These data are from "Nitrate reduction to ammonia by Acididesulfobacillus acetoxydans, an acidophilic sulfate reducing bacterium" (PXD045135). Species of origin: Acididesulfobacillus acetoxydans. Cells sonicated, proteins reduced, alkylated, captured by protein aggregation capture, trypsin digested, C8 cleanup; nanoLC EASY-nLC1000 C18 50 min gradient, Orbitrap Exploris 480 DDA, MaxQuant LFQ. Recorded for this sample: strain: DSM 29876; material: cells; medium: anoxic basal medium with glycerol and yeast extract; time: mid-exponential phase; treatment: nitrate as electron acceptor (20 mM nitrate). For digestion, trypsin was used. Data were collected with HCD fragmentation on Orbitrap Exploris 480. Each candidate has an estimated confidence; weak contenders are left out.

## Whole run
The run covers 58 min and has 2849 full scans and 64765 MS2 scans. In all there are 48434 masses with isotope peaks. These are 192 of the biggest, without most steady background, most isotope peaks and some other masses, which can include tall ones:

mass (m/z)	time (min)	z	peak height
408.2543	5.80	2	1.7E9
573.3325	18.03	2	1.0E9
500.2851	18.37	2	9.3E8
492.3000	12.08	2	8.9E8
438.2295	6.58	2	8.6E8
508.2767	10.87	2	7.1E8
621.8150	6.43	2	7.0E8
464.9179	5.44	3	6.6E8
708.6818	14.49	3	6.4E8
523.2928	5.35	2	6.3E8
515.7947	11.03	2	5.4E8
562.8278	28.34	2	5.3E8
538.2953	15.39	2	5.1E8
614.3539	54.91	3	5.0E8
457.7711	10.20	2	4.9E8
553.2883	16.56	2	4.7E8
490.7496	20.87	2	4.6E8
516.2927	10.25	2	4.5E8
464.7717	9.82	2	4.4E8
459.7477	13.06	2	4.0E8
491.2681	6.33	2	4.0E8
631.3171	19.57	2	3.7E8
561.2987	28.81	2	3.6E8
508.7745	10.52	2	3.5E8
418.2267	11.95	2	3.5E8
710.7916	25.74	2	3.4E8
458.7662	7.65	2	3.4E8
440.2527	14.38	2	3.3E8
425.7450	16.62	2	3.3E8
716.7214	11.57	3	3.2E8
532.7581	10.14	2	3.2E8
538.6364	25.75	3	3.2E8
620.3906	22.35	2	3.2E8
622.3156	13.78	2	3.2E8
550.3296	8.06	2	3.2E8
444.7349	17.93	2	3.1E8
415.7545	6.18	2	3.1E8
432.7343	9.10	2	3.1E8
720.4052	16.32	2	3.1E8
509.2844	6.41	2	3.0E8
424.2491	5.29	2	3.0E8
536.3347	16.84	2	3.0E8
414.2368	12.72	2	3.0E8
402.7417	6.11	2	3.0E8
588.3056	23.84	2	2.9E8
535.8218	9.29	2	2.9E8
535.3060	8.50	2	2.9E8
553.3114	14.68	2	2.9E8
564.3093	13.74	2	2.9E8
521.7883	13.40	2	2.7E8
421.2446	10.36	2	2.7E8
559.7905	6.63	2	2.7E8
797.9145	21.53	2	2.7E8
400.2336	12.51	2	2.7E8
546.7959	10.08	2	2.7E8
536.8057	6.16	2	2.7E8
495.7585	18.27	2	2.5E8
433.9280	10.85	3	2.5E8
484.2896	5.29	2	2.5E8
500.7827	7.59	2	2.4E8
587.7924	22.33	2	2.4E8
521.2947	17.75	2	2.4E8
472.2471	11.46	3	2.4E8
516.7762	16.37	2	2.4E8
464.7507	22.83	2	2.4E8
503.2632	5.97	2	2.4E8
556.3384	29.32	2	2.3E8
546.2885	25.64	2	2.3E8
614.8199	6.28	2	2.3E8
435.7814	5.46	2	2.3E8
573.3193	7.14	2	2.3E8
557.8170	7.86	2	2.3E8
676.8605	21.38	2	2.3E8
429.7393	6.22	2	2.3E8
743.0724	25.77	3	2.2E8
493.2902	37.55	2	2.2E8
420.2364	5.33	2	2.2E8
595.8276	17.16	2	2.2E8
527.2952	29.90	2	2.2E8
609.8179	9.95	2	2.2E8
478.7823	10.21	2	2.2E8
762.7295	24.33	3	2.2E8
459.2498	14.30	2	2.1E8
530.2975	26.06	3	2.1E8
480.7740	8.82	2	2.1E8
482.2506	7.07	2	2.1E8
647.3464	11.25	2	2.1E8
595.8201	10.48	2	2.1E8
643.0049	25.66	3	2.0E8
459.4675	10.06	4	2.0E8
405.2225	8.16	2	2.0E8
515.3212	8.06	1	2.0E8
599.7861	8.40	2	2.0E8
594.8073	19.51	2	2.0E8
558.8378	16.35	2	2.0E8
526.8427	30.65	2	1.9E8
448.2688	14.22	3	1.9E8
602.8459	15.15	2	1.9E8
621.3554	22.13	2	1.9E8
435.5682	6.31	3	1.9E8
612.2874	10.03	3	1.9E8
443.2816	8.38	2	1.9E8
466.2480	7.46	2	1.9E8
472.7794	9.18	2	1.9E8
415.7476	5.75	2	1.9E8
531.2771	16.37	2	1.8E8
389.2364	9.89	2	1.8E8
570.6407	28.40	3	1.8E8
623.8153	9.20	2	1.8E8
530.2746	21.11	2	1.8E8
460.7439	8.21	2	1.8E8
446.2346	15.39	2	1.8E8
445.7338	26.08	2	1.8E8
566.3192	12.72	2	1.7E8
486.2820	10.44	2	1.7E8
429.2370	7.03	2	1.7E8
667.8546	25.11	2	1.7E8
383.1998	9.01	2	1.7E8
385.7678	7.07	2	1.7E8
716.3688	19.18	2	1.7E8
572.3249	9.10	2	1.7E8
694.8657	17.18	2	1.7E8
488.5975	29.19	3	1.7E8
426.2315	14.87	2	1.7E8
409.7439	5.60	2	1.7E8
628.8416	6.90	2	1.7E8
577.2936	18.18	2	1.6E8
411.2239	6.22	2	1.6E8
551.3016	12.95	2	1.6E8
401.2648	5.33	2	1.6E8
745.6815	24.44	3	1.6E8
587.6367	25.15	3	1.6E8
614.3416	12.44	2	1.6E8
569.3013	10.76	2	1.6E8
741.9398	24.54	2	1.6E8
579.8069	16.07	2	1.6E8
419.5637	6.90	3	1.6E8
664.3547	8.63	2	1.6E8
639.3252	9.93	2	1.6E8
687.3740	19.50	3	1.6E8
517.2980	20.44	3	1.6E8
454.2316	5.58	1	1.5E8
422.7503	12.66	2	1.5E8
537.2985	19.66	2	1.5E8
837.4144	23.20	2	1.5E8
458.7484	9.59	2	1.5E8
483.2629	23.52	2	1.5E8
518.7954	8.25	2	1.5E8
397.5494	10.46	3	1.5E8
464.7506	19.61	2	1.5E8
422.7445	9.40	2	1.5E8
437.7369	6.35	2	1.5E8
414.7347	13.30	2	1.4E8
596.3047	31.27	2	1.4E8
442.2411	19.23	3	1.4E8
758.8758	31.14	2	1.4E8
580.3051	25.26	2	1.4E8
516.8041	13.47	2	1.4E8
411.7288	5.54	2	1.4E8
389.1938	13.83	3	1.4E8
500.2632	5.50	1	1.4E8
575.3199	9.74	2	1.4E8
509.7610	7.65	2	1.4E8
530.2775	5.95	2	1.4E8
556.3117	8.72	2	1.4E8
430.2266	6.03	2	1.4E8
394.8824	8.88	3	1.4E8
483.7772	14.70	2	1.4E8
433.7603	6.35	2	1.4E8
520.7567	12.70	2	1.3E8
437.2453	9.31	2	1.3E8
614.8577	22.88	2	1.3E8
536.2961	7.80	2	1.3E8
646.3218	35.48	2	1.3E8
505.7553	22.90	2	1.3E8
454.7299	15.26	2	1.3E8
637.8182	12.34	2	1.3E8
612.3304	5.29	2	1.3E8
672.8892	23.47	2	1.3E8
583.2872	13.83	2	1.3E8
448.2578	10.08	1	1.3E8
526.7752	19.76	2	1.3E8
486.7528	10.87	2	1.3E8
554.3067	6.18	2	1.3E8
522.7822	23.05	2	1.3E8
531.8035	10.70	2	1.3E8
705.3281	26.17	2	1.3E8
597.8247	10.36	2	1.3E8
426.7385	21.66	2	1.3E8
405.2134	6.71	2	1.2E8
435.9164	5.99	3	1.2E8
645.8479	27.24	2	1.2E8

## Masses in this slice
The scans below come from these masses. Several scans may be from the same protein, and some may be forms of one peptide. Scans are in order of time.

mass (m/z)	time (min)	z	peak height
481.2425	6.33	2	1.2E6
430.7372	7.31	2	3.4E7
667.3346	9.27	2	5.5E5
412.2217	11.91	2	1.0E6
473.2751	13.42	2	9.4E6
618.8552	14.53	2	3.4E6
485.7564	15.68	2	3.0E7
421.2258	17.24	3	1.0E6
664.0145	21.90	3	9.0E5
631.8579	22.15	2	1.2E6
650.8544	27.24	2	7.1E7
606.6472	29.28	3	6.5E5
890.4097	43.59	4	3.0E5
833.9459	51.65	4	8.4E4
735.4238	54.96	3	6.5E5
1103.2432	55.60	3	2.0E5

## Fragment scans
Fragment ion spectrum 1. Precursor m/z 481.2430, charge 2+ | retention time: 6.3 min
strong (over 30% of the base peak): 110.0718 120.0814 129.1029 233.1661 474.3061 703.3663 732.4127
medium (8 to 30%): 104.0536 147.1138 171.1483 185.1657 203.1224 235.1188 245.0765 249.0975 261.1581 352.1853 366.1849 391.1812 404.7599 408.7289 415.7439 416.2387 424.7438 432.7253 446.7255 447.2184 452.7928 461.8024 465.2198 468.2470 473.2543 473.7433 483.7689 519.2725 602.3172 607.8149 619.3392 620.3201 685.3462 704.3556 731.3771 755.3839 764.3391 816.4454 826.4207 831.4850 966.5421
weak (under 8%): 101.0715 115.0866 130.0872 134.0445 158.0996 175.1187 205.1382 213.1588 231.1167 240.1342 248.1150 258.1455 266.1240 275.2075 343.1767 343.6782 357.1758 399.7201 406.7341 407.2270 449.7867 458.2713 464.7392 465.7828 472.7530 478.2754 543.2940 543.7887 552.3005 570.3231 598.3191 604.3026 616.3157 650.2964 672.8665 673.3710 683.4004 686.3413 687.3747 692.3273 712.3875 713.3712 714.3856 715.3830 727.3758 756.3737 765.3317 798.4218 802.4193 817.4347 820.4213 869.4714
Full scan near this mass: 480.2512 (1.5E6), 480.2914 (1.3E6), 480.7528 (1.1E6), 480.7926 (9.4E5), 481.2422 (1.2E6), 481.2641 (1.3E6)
Proposed sequence: no peptide assigned

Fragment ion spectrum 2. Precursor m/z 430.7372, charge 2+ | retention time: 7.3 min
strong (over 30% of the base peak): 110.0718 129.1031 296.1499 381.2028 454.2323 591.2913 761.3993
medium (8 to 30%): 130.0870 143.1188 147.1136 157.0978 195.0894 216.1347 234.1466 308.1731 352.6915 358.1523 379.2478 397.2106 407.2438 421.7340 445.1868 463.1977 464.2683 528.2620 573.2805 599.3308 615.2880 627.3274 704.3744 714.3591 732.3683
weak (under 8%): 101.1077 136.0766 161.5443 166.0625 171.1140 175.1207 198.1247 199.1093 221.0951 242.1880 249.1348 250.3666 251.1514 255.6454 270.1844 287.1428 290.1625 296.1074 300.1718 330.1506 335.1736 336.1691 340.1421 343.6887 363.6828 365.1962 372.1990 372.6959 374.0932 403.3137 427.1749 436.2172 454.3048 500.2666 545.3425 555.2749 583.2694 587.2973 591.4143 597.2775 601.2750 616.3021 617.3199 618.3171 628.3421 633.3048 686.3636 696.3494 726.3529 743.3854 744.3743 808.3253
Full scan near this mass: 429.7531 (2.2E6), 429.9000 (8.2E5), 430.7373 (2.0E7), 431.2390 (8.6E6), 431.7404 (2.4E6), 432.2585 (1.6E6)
Proposed sequence: VGIHGYSK, probability 99%
Fragment matches: immonium K = 101.1077, immonium H = 110.0718, a2 = 129.1031, y1-NH3 = 130.0870, immonium Y = 136.0766, internal-GI-CO = 143.1188, y1 = 147.1136, b2 = 157.0978, internal-GI = 171.1140, internal-HG = 195.0894, y2-H2O = 216.1347, internal-GY = 221.0951, y2 = 234.1466, a3 = 242.1880, internal-IH = 251.1514, b3 = 270.1844, y5-H2O^2 = 287.1428, y5^2 = 296.1499, internal-GIH = 308.1731, y6-H2O^2 = 343.6887, y6^2 = 352.6915, internal-HGY = 358.1523, internal-GIHG = 365.1962, y7-H2O^2 = 372.1990, a4 = 379.2478, y7^2 = 381.2028, y3 = 397.2106, b4 = 407.2438, precursor-H2O^2 = 421.7340, y4-H2O = 436.2172, internal-HGYS = 445.1868, y4 = 454.2323, b5 = 464.2683, y5-H2O = 573.2805, y5 = 591.2913, a6 = 599.3308, b6 = 627.3274, y6-H2O = 686.3636, b7-H2O = 696.3494, y6 = 704.3744, b7 = 714.3591, y7-H2O = 743.3854, y7-NH3 = 744.3743, y7 = 761.3993

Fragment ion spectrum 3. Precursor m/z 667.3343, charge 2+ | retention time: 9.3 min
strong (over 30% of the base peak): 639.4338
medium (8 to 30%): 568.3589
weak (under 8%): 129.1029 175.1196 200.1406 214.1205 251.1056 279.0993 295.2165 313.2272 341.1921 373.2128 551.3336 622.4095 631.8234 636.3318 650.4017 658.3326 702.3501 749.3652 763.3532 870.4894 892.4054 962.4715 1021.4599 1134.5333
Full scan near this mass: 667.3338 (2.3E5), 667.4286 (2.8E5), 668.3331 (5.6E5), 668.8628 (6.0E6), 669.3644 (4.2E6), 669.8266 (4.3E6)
Proposed sequence: AKLEEGSDELSR, probability 90%
Fragment matches: y1 = 175.1196, b2 = 200.1406, b3-H2O = 295.2165, b3 = 313.2272, y11^2 = 631.8234, precursor-H2O^2 = 658.3326, y7 = 763.3532, y8 = 892.4054, y9 = 1021.4599, y10 = 1134.5333

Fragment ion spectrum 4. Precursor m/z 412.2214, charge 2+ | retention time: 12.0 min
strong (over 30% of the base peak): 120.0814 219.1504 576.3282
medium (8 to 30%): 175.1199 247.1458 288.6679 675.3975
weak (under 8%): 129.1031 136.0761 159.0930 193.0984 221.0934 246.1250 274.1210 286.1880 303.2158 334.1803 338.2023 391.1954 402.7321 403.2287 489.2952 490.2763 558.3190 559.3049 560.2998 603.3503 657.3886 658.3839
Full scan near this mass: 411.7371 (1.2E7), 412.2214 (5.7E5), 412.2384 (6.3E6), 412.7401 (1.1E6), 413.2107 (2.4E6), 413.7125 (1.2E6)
Proposed sequence: GYLVESR, probability 90%
Fragment matches: immonium Y = 136.0761, y1 = 175.1199, a2 = 193.0984, b2 = 221.0934, b3 = 334.1803, y3 = 391.1954, y5 = 603.3503

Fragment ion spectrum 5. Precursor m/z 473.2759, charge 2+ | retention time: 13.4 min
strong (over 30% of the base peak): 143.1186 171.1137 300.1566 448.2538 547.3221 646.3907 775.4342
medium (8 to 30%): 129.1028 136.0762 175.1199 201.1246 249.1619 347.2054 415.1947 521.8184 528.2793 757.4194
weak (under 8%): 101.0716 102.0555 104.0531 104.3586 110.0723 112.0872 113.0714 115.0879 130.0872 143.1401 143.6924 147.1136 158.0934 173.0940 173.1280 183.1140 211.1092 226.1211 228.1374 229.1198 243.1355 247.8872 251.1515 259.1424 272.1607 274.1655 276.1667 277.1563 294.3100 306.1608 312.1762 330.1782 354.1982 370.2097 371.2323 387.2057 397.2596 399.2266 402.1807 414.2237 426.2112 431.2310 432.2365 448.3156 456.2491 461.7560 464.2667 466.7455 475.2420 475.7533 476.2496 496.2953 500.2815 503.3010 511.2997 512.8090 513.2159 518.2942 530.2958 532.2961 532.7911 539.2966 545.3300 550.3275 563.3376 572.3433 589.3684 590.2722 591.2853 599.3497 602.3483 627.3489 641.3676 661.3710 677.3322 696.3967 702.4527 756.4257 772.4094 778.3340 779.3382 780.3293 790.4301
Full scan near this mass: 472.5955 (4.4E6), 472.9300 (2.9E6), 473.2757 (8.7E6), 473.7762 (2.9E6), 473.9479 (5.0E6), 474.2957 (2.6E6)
Proposed sequence: GIEVVTATR, probability 99%
Fragment matches: immonium E = 102.0555, immonium R-NH3 = 112.0872, a2 = 143.1186, y1-NH3 = 158.0934, b2 = 171.1137, internal-TA = 173.0940, internal-VT-CO = 173.1280, y1 = 175.1199, internal-VT-H2O = 183.1140, internal-VT = 201.1246, internal-EV-H2O = 211.1092, internal-EV = 229.1198, internal-IE = 243.1355, y2-NH3 = 259.1424, a3 = 272.1607, y5^2 = 274.1655, y2 = 276.1667, b3 = 300.1566, y3-NH3 = 330.1782, y3 = 347.2054, a4 = 371.2323, b4 = 399.2266, y4-NH3 = 431.2310, y4 = 448.2538, precursor-H2O^2 = 464.2667, y5-NH3 = 530.2958, y5 = 547.3221, y6 = 646.3907, y7-H2O = 757.4194, y7 = 775.4342
Probable second peptide in the scan: REEIVQTYHLK, charge 3, m/z 472.60; its peaks: y1 = 147.1136, y3 = 397.2596, b3 = 415.1947, b4 = 528.2793, b5 = 627.3489, y5 = 661.3710

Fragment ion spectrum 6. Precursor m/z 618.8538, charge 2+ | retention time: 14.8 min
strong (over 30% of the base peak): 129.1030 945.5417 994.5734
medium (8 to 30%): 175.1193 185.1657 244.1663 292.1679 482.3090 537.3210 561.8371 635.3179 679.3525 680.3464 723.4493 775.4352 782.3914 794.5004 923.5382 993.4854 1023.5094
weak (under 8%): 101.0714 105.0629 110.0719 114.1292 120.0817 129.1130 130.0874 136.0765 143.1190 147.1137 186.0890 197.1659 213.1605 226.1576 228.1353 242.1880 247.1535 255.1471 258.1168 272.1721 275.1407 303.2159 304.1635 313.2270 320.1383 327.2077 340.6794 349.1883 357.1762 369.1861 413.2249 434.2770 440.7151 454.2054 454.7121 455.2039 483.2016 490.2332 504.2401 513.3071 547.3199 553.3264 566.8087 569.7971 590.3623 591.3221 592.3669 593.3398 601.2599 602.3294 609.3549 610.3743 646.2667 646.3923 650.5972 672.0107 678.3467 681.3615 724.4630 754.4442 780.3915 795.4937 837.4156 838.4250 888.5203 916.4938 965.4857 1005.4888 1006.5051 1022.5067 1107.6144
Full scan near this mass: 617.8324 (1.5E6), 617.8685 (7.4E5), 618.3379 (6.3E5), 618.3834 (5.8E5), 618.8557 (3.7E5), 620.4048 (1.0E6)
Compared with scan 5, this peptide measures about 291.16 Da heavier. Shared peaks include scan 5's y1, y5, y6 and y7. Moved by the same mass: that scan's b3 to 591.3221 (b5 here).
Proposed sequence: YKGIEVVTATR, probability 99%
Fragment matches: immonium R = 129.1130, immonium Y = 136.0765, y1 = 175.1193, b2-NH3 = 275.1407, b2 = 292.1679, b3 = 349.1883, y10^2 = 537.3210, y5 = 547.3199, b5 = 591.3221, y6 = 646.3923, y7 = 775.4352, y8 = 888.5203, y9 = 945.5417
Probable second peptide in the scan: IKAEALQPLPR, charge 2, m/z 618.38; its peaks: b2 = 242.1880, y2 = 272.1721, b3 = 313.2270, y4 = 482.3090, b5 = 513.3071, y5 = 610.3743, y8 = 923.5382, y9 = 994.5734

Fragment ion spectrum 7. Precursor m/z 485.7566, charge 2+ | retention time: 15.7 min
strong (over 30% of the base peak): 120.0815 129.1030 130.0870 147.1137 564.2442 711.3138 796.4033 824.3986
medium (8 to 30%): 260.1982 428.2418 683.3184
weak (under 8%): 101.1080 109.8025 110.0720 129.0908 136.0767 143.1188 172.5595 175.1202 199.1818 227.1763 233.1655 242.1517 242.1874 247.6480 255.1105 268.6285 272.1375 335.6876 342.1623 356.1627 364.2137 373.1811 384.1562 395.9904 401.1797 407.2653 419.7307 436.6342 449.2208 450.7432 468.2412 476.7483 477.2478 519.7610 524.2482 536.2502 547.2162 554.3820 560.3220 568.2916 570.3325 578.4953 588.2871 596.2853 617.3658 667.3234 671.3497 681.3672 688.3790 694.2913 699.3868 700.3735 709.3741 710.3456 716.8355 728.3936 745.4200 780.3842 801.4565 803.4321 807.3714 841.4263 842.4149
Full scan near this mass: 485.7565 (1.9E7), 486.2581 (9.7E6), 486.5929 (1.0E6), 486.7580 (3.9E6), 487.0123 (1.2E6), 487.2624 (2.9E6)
Proposed sequence: DREYFLK, probability 99%
Fragment matches: immonium K = 101.1080, immonium F = 120.0815, y1-H2O = 129.1030, y1-NH3 = 130.0870, immonium Y = 136.0767, y1 = 147.1137, y2-H2O = 242.1874, b2-NH3 = 255.1105, y2 = 260.1982, b2 = 272.1375, b5^2 = 356.1627, a3 = 373.1811, b3-NH3 = 384.1562, b3 = 401.1797, y3 = 407.2653, y6-NH3^2 = 419.7307, y6^2 = 428.2418, precursor-H2O^2 = 476.7483, precursor-NH3^2 = 477.2478, a4 = 536.2502, b4-NH3 = 547.2162, b4 = 564.2442, y4 = 570.3325, internal-REYF = 596.2853, y5-H2O = 681.3672, a5 = 683.3184, b5-NH3 = 694.2913, b5 = 711.3138, a6 = 796.4033, b6-NH3 = 807.3714, b6 = 824.3986

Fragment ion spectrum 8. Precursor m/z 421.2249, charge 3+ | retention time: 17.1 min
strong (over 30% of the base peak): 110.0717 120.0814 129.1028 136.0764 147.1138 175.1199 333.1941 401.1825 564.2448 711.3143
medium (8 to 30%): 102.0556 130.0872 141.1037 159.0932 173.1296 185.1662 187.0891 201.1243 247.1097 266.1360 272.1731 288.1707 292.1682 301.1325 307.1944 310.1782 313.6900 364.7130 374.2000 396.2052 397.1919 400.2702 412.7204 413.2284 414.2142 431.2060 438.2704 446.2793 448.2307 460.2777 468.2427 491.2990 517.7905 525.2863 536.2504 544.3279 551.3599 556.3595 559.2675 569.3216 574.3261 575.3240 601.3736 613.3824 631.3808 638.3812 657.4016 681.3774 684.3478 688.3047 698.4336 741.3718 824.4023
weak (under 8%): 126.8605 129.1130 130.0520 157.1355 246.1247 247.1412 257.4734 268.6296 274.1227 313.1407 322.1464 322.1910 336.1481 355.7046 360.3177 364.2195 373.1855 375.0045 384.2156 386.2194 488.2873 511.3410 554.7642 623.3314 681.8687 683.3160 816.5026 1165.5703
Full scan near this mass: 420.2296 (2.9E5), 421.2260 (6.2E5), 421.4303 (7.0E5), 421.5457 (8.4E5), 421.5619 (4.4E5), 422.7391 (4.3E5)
Against scan 7, this peptide measures about 291.15 Da heavier. The peaks in common include scan 7's b3, b4, b5, b6 and y1. Shifted by that mass: that scan's y2 to 551.3599 (y4 here), y3 to 698.4336 (y5 here).
Proposed sequence: DREYFLKYK, probability 99%
Fragment matches: immonium E = 102.0556, immonium F = 120.0814, y1-H2O = 129.1028, immonium R = 129.1130, y1-NH3 = 130.0872, immonium Y = 136.0764, y1 = 147.1138, y2-H2O = 292.1682, y2 = 310.1782, a3 = 373.1855, b3 = 401.1825, y3 = 438.2704, b7-NH3^2 = 468.2427, a4 = 536.2504, y4 = 551.3599, b4 = 564.2448, a5 = 683.3160, y5 = 698.4336, b5 = 711.3143, b6 = 824.4023

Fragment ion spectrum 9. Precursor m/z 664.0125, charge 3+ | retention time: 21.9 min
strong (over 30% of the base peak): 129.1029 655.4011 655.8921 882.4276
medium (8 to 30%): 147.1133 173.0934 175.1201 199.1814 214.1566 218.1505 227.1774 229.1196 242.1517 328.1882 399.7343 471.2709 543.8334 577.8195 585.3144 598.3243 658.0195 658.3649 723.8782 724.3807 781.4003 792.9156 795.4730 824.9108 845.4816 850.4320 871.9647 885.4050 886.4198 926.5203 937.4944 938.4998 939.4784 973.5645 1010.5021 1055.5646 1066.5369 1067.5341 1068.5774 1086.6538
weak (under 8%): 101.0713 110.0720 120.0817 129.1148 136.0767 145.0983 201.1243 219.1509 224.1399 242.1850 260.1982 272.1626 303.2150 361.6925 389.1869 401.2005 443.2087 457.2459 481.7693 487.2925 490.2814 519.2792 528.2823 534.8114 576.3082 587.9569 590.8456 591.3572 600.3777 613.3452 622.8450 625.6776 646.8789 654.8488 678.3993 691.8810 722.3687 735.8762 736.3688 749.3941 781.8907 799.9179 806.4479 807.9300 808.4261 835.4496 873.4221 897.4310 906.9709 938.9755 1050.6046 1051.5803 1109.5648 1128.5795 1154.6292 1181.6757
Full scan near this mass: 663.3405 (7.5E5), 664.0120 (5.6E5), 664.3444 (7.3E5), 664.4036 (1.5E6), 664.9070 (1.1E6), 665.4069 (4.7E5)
Proposed sequence: LLDSDMAPLVAREM(ox)EKR, probability 90%
Fragment matches: immonium R = 129.1148, y1 = 175.1201, a2 = 199.1814, b2 = 227.1774, y2 = 303.2150, y10-CH4SO^2 = 590.8456, y10^2 = 622.8450, y11^2 = 658.3649, y12^2 = 723.8782, y12^2 M+1 = 724.3807, y13^2 = 781.4003, y14-CH4SO^2 = 792.9156, y14^2 = 824.9108, y15-CH4SO^2 = 850.4320, y15-H2O^2 = 873.4221, y15^2 = 882.4276, y16-CH4SO^2 = 906.9709, y16^2 = 938.9755, y16^2 M+1 = 939.4784
Probable second peptide in the scan: MKEMQAYIGVR, charge 2, m/z 663.34; its peaks: b3 = 389.1869, y6 = 678.3993, y8 = 937.4944, y9 = 1066.5369

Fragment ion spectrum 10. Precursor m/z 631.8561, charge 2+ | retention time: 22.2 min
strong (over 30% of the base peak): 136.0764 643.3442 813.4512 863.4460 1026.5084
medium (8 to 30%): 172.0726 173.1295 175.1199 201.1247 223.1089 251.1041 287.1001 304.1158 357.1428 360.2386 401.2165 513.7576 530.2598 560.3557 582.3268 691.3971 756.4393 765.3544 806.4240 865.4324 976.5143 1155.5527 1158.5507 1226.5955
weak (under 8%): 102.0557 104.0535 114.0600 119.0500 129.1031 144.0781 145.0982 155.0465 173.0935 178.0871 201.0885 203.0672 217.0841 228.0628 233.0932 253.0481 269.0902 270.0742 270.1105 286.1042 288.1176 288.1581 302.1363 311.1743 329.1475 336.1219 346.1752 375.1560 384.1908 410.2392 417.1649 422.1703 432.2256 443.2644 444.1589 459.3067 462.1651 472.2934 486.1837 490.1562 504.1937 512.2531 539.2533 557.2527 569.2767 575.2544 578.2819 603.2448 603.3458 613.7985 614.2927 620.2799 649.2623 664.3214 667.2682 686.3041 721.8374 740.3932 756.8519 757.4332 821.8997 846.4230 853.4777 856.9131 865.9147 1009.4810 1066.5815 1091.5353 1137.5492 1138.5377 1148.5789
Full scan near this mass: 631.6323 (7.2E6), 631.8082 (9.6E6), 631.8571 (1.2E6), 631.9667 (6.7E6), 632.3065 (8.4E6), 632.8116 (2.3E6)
Proposed sequence: VPNVIHMPLSR, probability 90%
Fragment matches: immonium M = 104.0535, y1 = 175.1199, b3 = 311.1743, b4 = 410.2392, y4 = 472.2934, y10^2 = 582.3268, y6 = 740.3932, y7 = 853.4777, y9 = 1066.5815
Probable second peptide in the scan: YSISDTAEYGDMTVGKR, charge 3, m/z 631.63; its peaks: b2 = 251.1041, y3 = 360.2386, y4 = 459.3067, y5 = 560.3557, y6 = 691.3971, y7 = 806.4240, y8 = 863.4460, y9 = 1026.5084, y10 = 1155.5527, y11 = 1226.5955

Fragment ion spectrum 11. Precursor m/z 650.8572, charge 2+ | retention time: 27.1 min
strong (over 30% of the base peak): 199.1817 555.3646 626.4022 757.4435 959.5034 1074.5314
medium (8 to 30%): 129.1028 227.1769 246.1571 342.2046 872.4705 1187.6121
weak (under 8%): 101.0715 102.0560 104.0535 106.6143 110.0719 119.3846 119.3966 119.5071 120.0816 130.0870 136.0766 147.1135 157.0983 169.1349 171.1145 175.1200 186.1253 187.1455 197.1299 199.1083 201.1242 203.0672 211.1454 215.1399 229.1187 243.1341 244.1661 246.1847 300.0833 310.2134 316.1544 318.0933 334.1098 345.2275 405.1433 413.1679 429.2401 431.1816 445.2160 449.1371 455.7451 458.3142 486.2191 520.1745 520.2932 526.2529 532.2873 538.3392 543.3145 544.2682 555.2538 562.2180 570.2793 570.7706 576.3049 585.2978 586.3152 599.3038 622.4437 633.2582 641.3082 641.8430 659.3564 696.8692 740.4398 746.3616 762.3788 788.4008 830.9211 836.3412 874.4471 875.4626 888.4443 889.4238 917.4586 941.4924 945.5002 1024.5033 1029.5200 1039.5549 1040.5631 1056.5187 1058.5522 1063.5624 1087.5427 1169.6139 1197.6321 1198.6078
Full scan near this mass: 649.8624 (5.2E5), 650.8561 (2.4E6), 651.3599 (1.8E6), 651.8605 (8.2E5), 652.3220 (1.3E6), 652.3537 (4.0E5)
Proposed sequence: LLDSDMAPLVAR, probability 99%
Fragment matches: immonium M = 104.0535, internal-VA = 171.1145, y1 = 175.1200, a2 = 199.1817, internal-LD-CO = 201.1242, internal-DS = 203.0672, internal-PL = 211.1454, b2 = 227.1769, internal-LD = 229.1187, y2 = 246.1571, internal-DSD-H2O = 300.0833, internal-PLV = 310.2134, internal-LDS = 316.1544, internal-DSD = 318.0933, internal-SDM = 334.1098, b3 = 342.2046, y3 = 345.2275, internal-SDMA = 405.1433, b4 = 429.2401, internal-LDSD = 431.1816, internal-DSDM = 449.1371, y4 = 458.3142, b5-H2O = 526.2529, y5-NH3 = 538.3392, b5 = 544.2682, y5 = 555.3646, y6 = 626.4022, precursor-H2O^2 = 641.8430, y7 = 757.4435, y8 = 872.4705, y9-H2O = 941.4924, y9 = 959.5034, y10-H2O = 1056.5187, y10 = 1074.5314, y11-H2O = 1169.6139, y11 = 1187.6121

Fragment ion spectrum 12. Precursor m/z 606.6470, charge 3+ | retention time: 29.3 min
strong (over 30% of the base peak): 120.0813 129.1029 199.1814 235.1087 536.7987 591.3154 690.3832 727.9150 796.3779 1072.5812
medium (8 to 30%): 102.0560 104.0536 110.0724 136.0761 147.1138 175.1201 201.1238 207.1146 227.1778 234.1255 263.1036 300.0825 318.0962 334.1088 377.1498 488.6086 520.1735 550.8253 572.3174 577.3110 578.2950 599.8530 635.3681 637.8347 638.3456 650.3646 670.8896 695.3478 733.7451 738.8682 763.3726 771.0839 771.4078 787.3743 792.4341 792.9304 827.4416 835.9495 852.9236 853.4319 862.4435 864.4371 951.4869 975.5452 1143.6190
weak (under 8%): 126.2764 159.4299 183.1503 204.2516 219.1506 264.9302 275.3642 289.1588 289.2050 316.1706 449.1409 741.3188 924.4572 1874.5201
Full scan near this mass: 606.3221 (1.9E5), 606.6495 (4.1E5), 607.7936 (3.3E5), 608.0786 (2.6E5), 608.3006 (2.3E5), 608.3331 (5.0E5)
Compared with scan 11, this peptide measures about 517.22 Da heavier. Recurring here: scan 11's b2. Shifted by that mass: scan 11's y2 to 763.3726 (y6 here), y3 to 862.4435 (y7 here), y4 to 975.5452 (y8 here), y5 to 1072.5812 (y9 here), y6 to 1143.6190 (y10 here).
Proposed sequence: LLDSDMAPLVAREMEK, probability 99%
Fragment matches: immonium E = 102.0560, immonium M = 104.0536, y1-H2O = 129.1029, y1 = 147.1138, a2 = 199.1814, b2 = 227.1778, internal-DSD-H2O = 300.0825, internal-DSD = 318.0962, internal-SDM = 334.1088, y9^2 = 536.7987, y10^2 = 572.3174, y11^2 = 637.8347, y12^2 = 695.3478, y13^2 = 738.8682, y6 = 763.3726, y14-H2O^2 = 787.3743, y14^2 = 796.3779, y15^2 = 852.9236, y15^2 M+1 = 853.4319, y7 = 862.4435, y8 = 975.5452, y9 = 1072.5812, y10 = 1143.6190
Probable second peptide in the scan: DFNFVTDTVR, charge 2, m/z 607.30; its peaks: y1 = 175.1201, b2 = 263.1036, b3 = 377.1498, y5 = 591.3154, y6 = 690.3832, y8 = 951.4869

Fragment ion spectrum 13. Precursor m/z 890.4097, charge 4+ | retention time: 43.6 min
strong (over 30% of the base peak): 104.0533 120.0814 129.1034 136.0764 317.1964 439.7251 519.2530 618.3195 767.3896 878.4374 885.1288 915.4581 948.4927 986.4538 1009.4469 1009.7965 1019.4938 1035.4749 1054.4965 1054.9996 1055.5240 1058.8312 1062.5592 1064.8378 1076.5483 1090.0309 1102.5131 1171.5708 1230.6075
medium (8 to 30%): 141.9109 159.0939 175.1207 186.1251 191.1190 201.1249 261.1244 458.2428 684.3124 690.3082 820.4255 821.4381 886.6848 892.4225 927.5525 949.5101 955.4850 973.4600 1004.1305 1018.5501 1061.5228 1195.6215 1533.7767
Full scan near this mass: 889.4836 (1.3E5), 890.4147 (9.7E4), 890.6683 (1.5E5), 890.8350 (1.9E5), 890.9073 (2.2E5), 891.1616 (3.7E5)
Proposed sequence: not identified

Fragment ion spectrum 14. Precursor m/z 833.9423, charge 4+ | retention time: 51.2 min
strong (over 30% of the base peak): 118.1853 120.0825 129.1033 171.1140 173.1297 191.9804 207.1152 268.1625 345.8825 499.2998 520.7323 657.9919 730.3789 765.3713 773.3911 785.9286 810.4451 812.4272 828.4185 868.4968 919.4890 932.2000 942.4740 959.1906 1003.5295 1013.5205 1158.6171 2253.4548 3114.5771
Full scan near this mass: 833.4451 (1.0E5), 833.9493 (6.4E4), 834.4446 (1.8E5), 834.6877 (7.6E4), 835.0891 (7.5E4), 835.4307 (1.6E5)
Proposed sequence: unknown

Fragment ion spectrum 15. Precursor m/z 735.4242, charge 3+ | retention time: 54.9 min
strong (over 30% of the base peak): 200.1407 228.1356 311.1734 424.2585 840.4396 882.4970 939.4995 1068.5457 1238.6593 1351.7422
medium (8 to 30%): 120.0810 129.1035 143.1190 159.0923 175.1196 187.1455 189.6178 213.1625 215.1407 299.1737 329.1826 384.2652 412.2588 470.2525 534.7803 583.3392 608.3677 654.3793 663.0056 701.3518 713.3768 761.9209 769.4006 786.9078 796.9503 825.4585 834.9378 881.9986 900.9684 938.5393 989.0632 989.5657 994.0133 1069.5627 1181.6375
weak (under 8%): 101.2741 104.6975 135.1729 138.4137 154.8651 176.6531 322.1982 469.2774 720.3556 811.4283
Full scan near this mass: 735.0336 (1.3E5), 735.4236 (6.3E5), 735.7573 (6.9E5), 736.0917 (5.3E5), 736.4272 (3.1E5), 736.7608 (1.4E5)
Proposed sequence: NITIIGAGLIGLEVADALSHAR, probability 99%
Fragment matches: y1 = 175.1196, internal-IT-CO = 187.1455, a2 = 200.1407, internal-IT = 215.1407, b2 = 228.1356, internal-IGAG = 299.1737, b3-H2O = 311.1734, b3 = 329.1826, b4-H2O = 424.2585, y4 = 470.2525, y10^2 = 534.7803, y5 = 583.3392, y6 = 654.3793, y7 = 769.4006, y16^2 = 796.9503, y17^2 = 825.4585, y8 = 840.4396, y18^2 = 881.9986, y18^2 M+1 = 882.4970, y19^2 = 938.5393, y9 = 939.4995, y20^2 = 989.0632, y20^2 M+1 = 989.5657, y10 = 1068.5457, y11 = 1181.6375, y12 = 1238.6593, y13 = 1351.7422

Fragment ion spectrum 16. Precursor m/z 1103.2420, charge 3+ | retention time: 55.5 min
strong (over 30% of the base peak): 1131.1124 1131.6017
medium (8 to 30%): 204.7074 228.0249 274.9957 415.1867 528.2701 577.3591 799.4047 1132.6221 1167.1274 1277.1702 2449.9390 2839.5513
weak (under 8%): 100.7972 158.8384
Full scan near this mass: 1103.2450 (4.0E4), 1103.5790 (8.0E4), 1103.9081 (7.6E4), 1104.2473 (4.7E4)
Proposed sequence: DLADLDLGYAPPFATAVDAVIQASYALENKR, probability 60%
Fragment matches: b4 = 415.1867, b5 = 528.2701, y21^2 = 1131.1124

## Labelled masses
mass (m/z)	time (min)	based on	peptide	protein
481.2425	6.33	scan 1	unknown	-
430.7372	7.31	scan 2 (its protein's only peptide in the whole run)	VGIHGYSK	Flavin reductase like domain protein (A0A8S0XXJ5) (rests on one peptide)
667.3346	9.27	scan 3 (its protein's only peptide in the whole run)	AKLEEGSDELSR	methylmalonate-semialdehyde dehydrogenase (CoA acylating) (A0A8S0WF97) (rests on one peptide)
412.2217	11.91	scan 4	GYLVESR	Transcriptional regulator CtsR (A0A8S0X3F1)
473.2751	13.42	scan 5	GIEVVTATR	Coenzyme A disulfide reductase (A0A8S0W420)
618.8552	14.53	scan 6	YKGIEVVTATR	Coenzyme A disulfide reductase (A0A8S0W420)
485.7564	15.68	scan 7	DREYFLK	Coenzyme A disulfide reductase (A0A8S0W420)
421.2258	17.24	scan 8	DREYFLKYK	Coenzyme A disulfide reductase (A0A8S0W420)
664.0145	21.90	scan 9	LLDSDMAPLVAREM(ox)EKR	Coenzyme A disulfide reductase (A0A8S0W420)
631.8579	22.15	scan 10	VPNVIHMPLSR	Coenzyme A disulfide reductase (A0A8S0W420)
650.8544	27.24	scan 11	LLDSDMAPLVAR	Coenzyme A disulfide reductase (A0A8S0W420)
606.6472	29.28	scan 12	LLDSDMAPLVAREMEK	Coenzyme A disulfide reductase (A0A8S0W420)
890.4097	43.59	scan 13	unknown	-
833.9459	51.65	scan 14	unknown	-
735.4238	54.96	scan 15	NITIIGAGLIGLEVADALSHAR	Coenzyme A disulfide reductase (A0A8S0W420)
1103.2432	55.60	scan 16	DLADLDLGYAPPFATAVDAVIQASYALENKR (uncertain)	Coenzyme A disulfide reductase (A0A8S0W420), if the peptide is right

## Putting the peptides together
- Scans 5, 6, 7, 8, 9, 10, 11, 12 and 15: 9 peptides of Coenzyme A disulfide reductase (DEACI_2851, A0A8S0W420). These scans cover residues 68-85, 158-179, 195-211 and 496-506 of its 559 residues. Scan 16 may belong here too.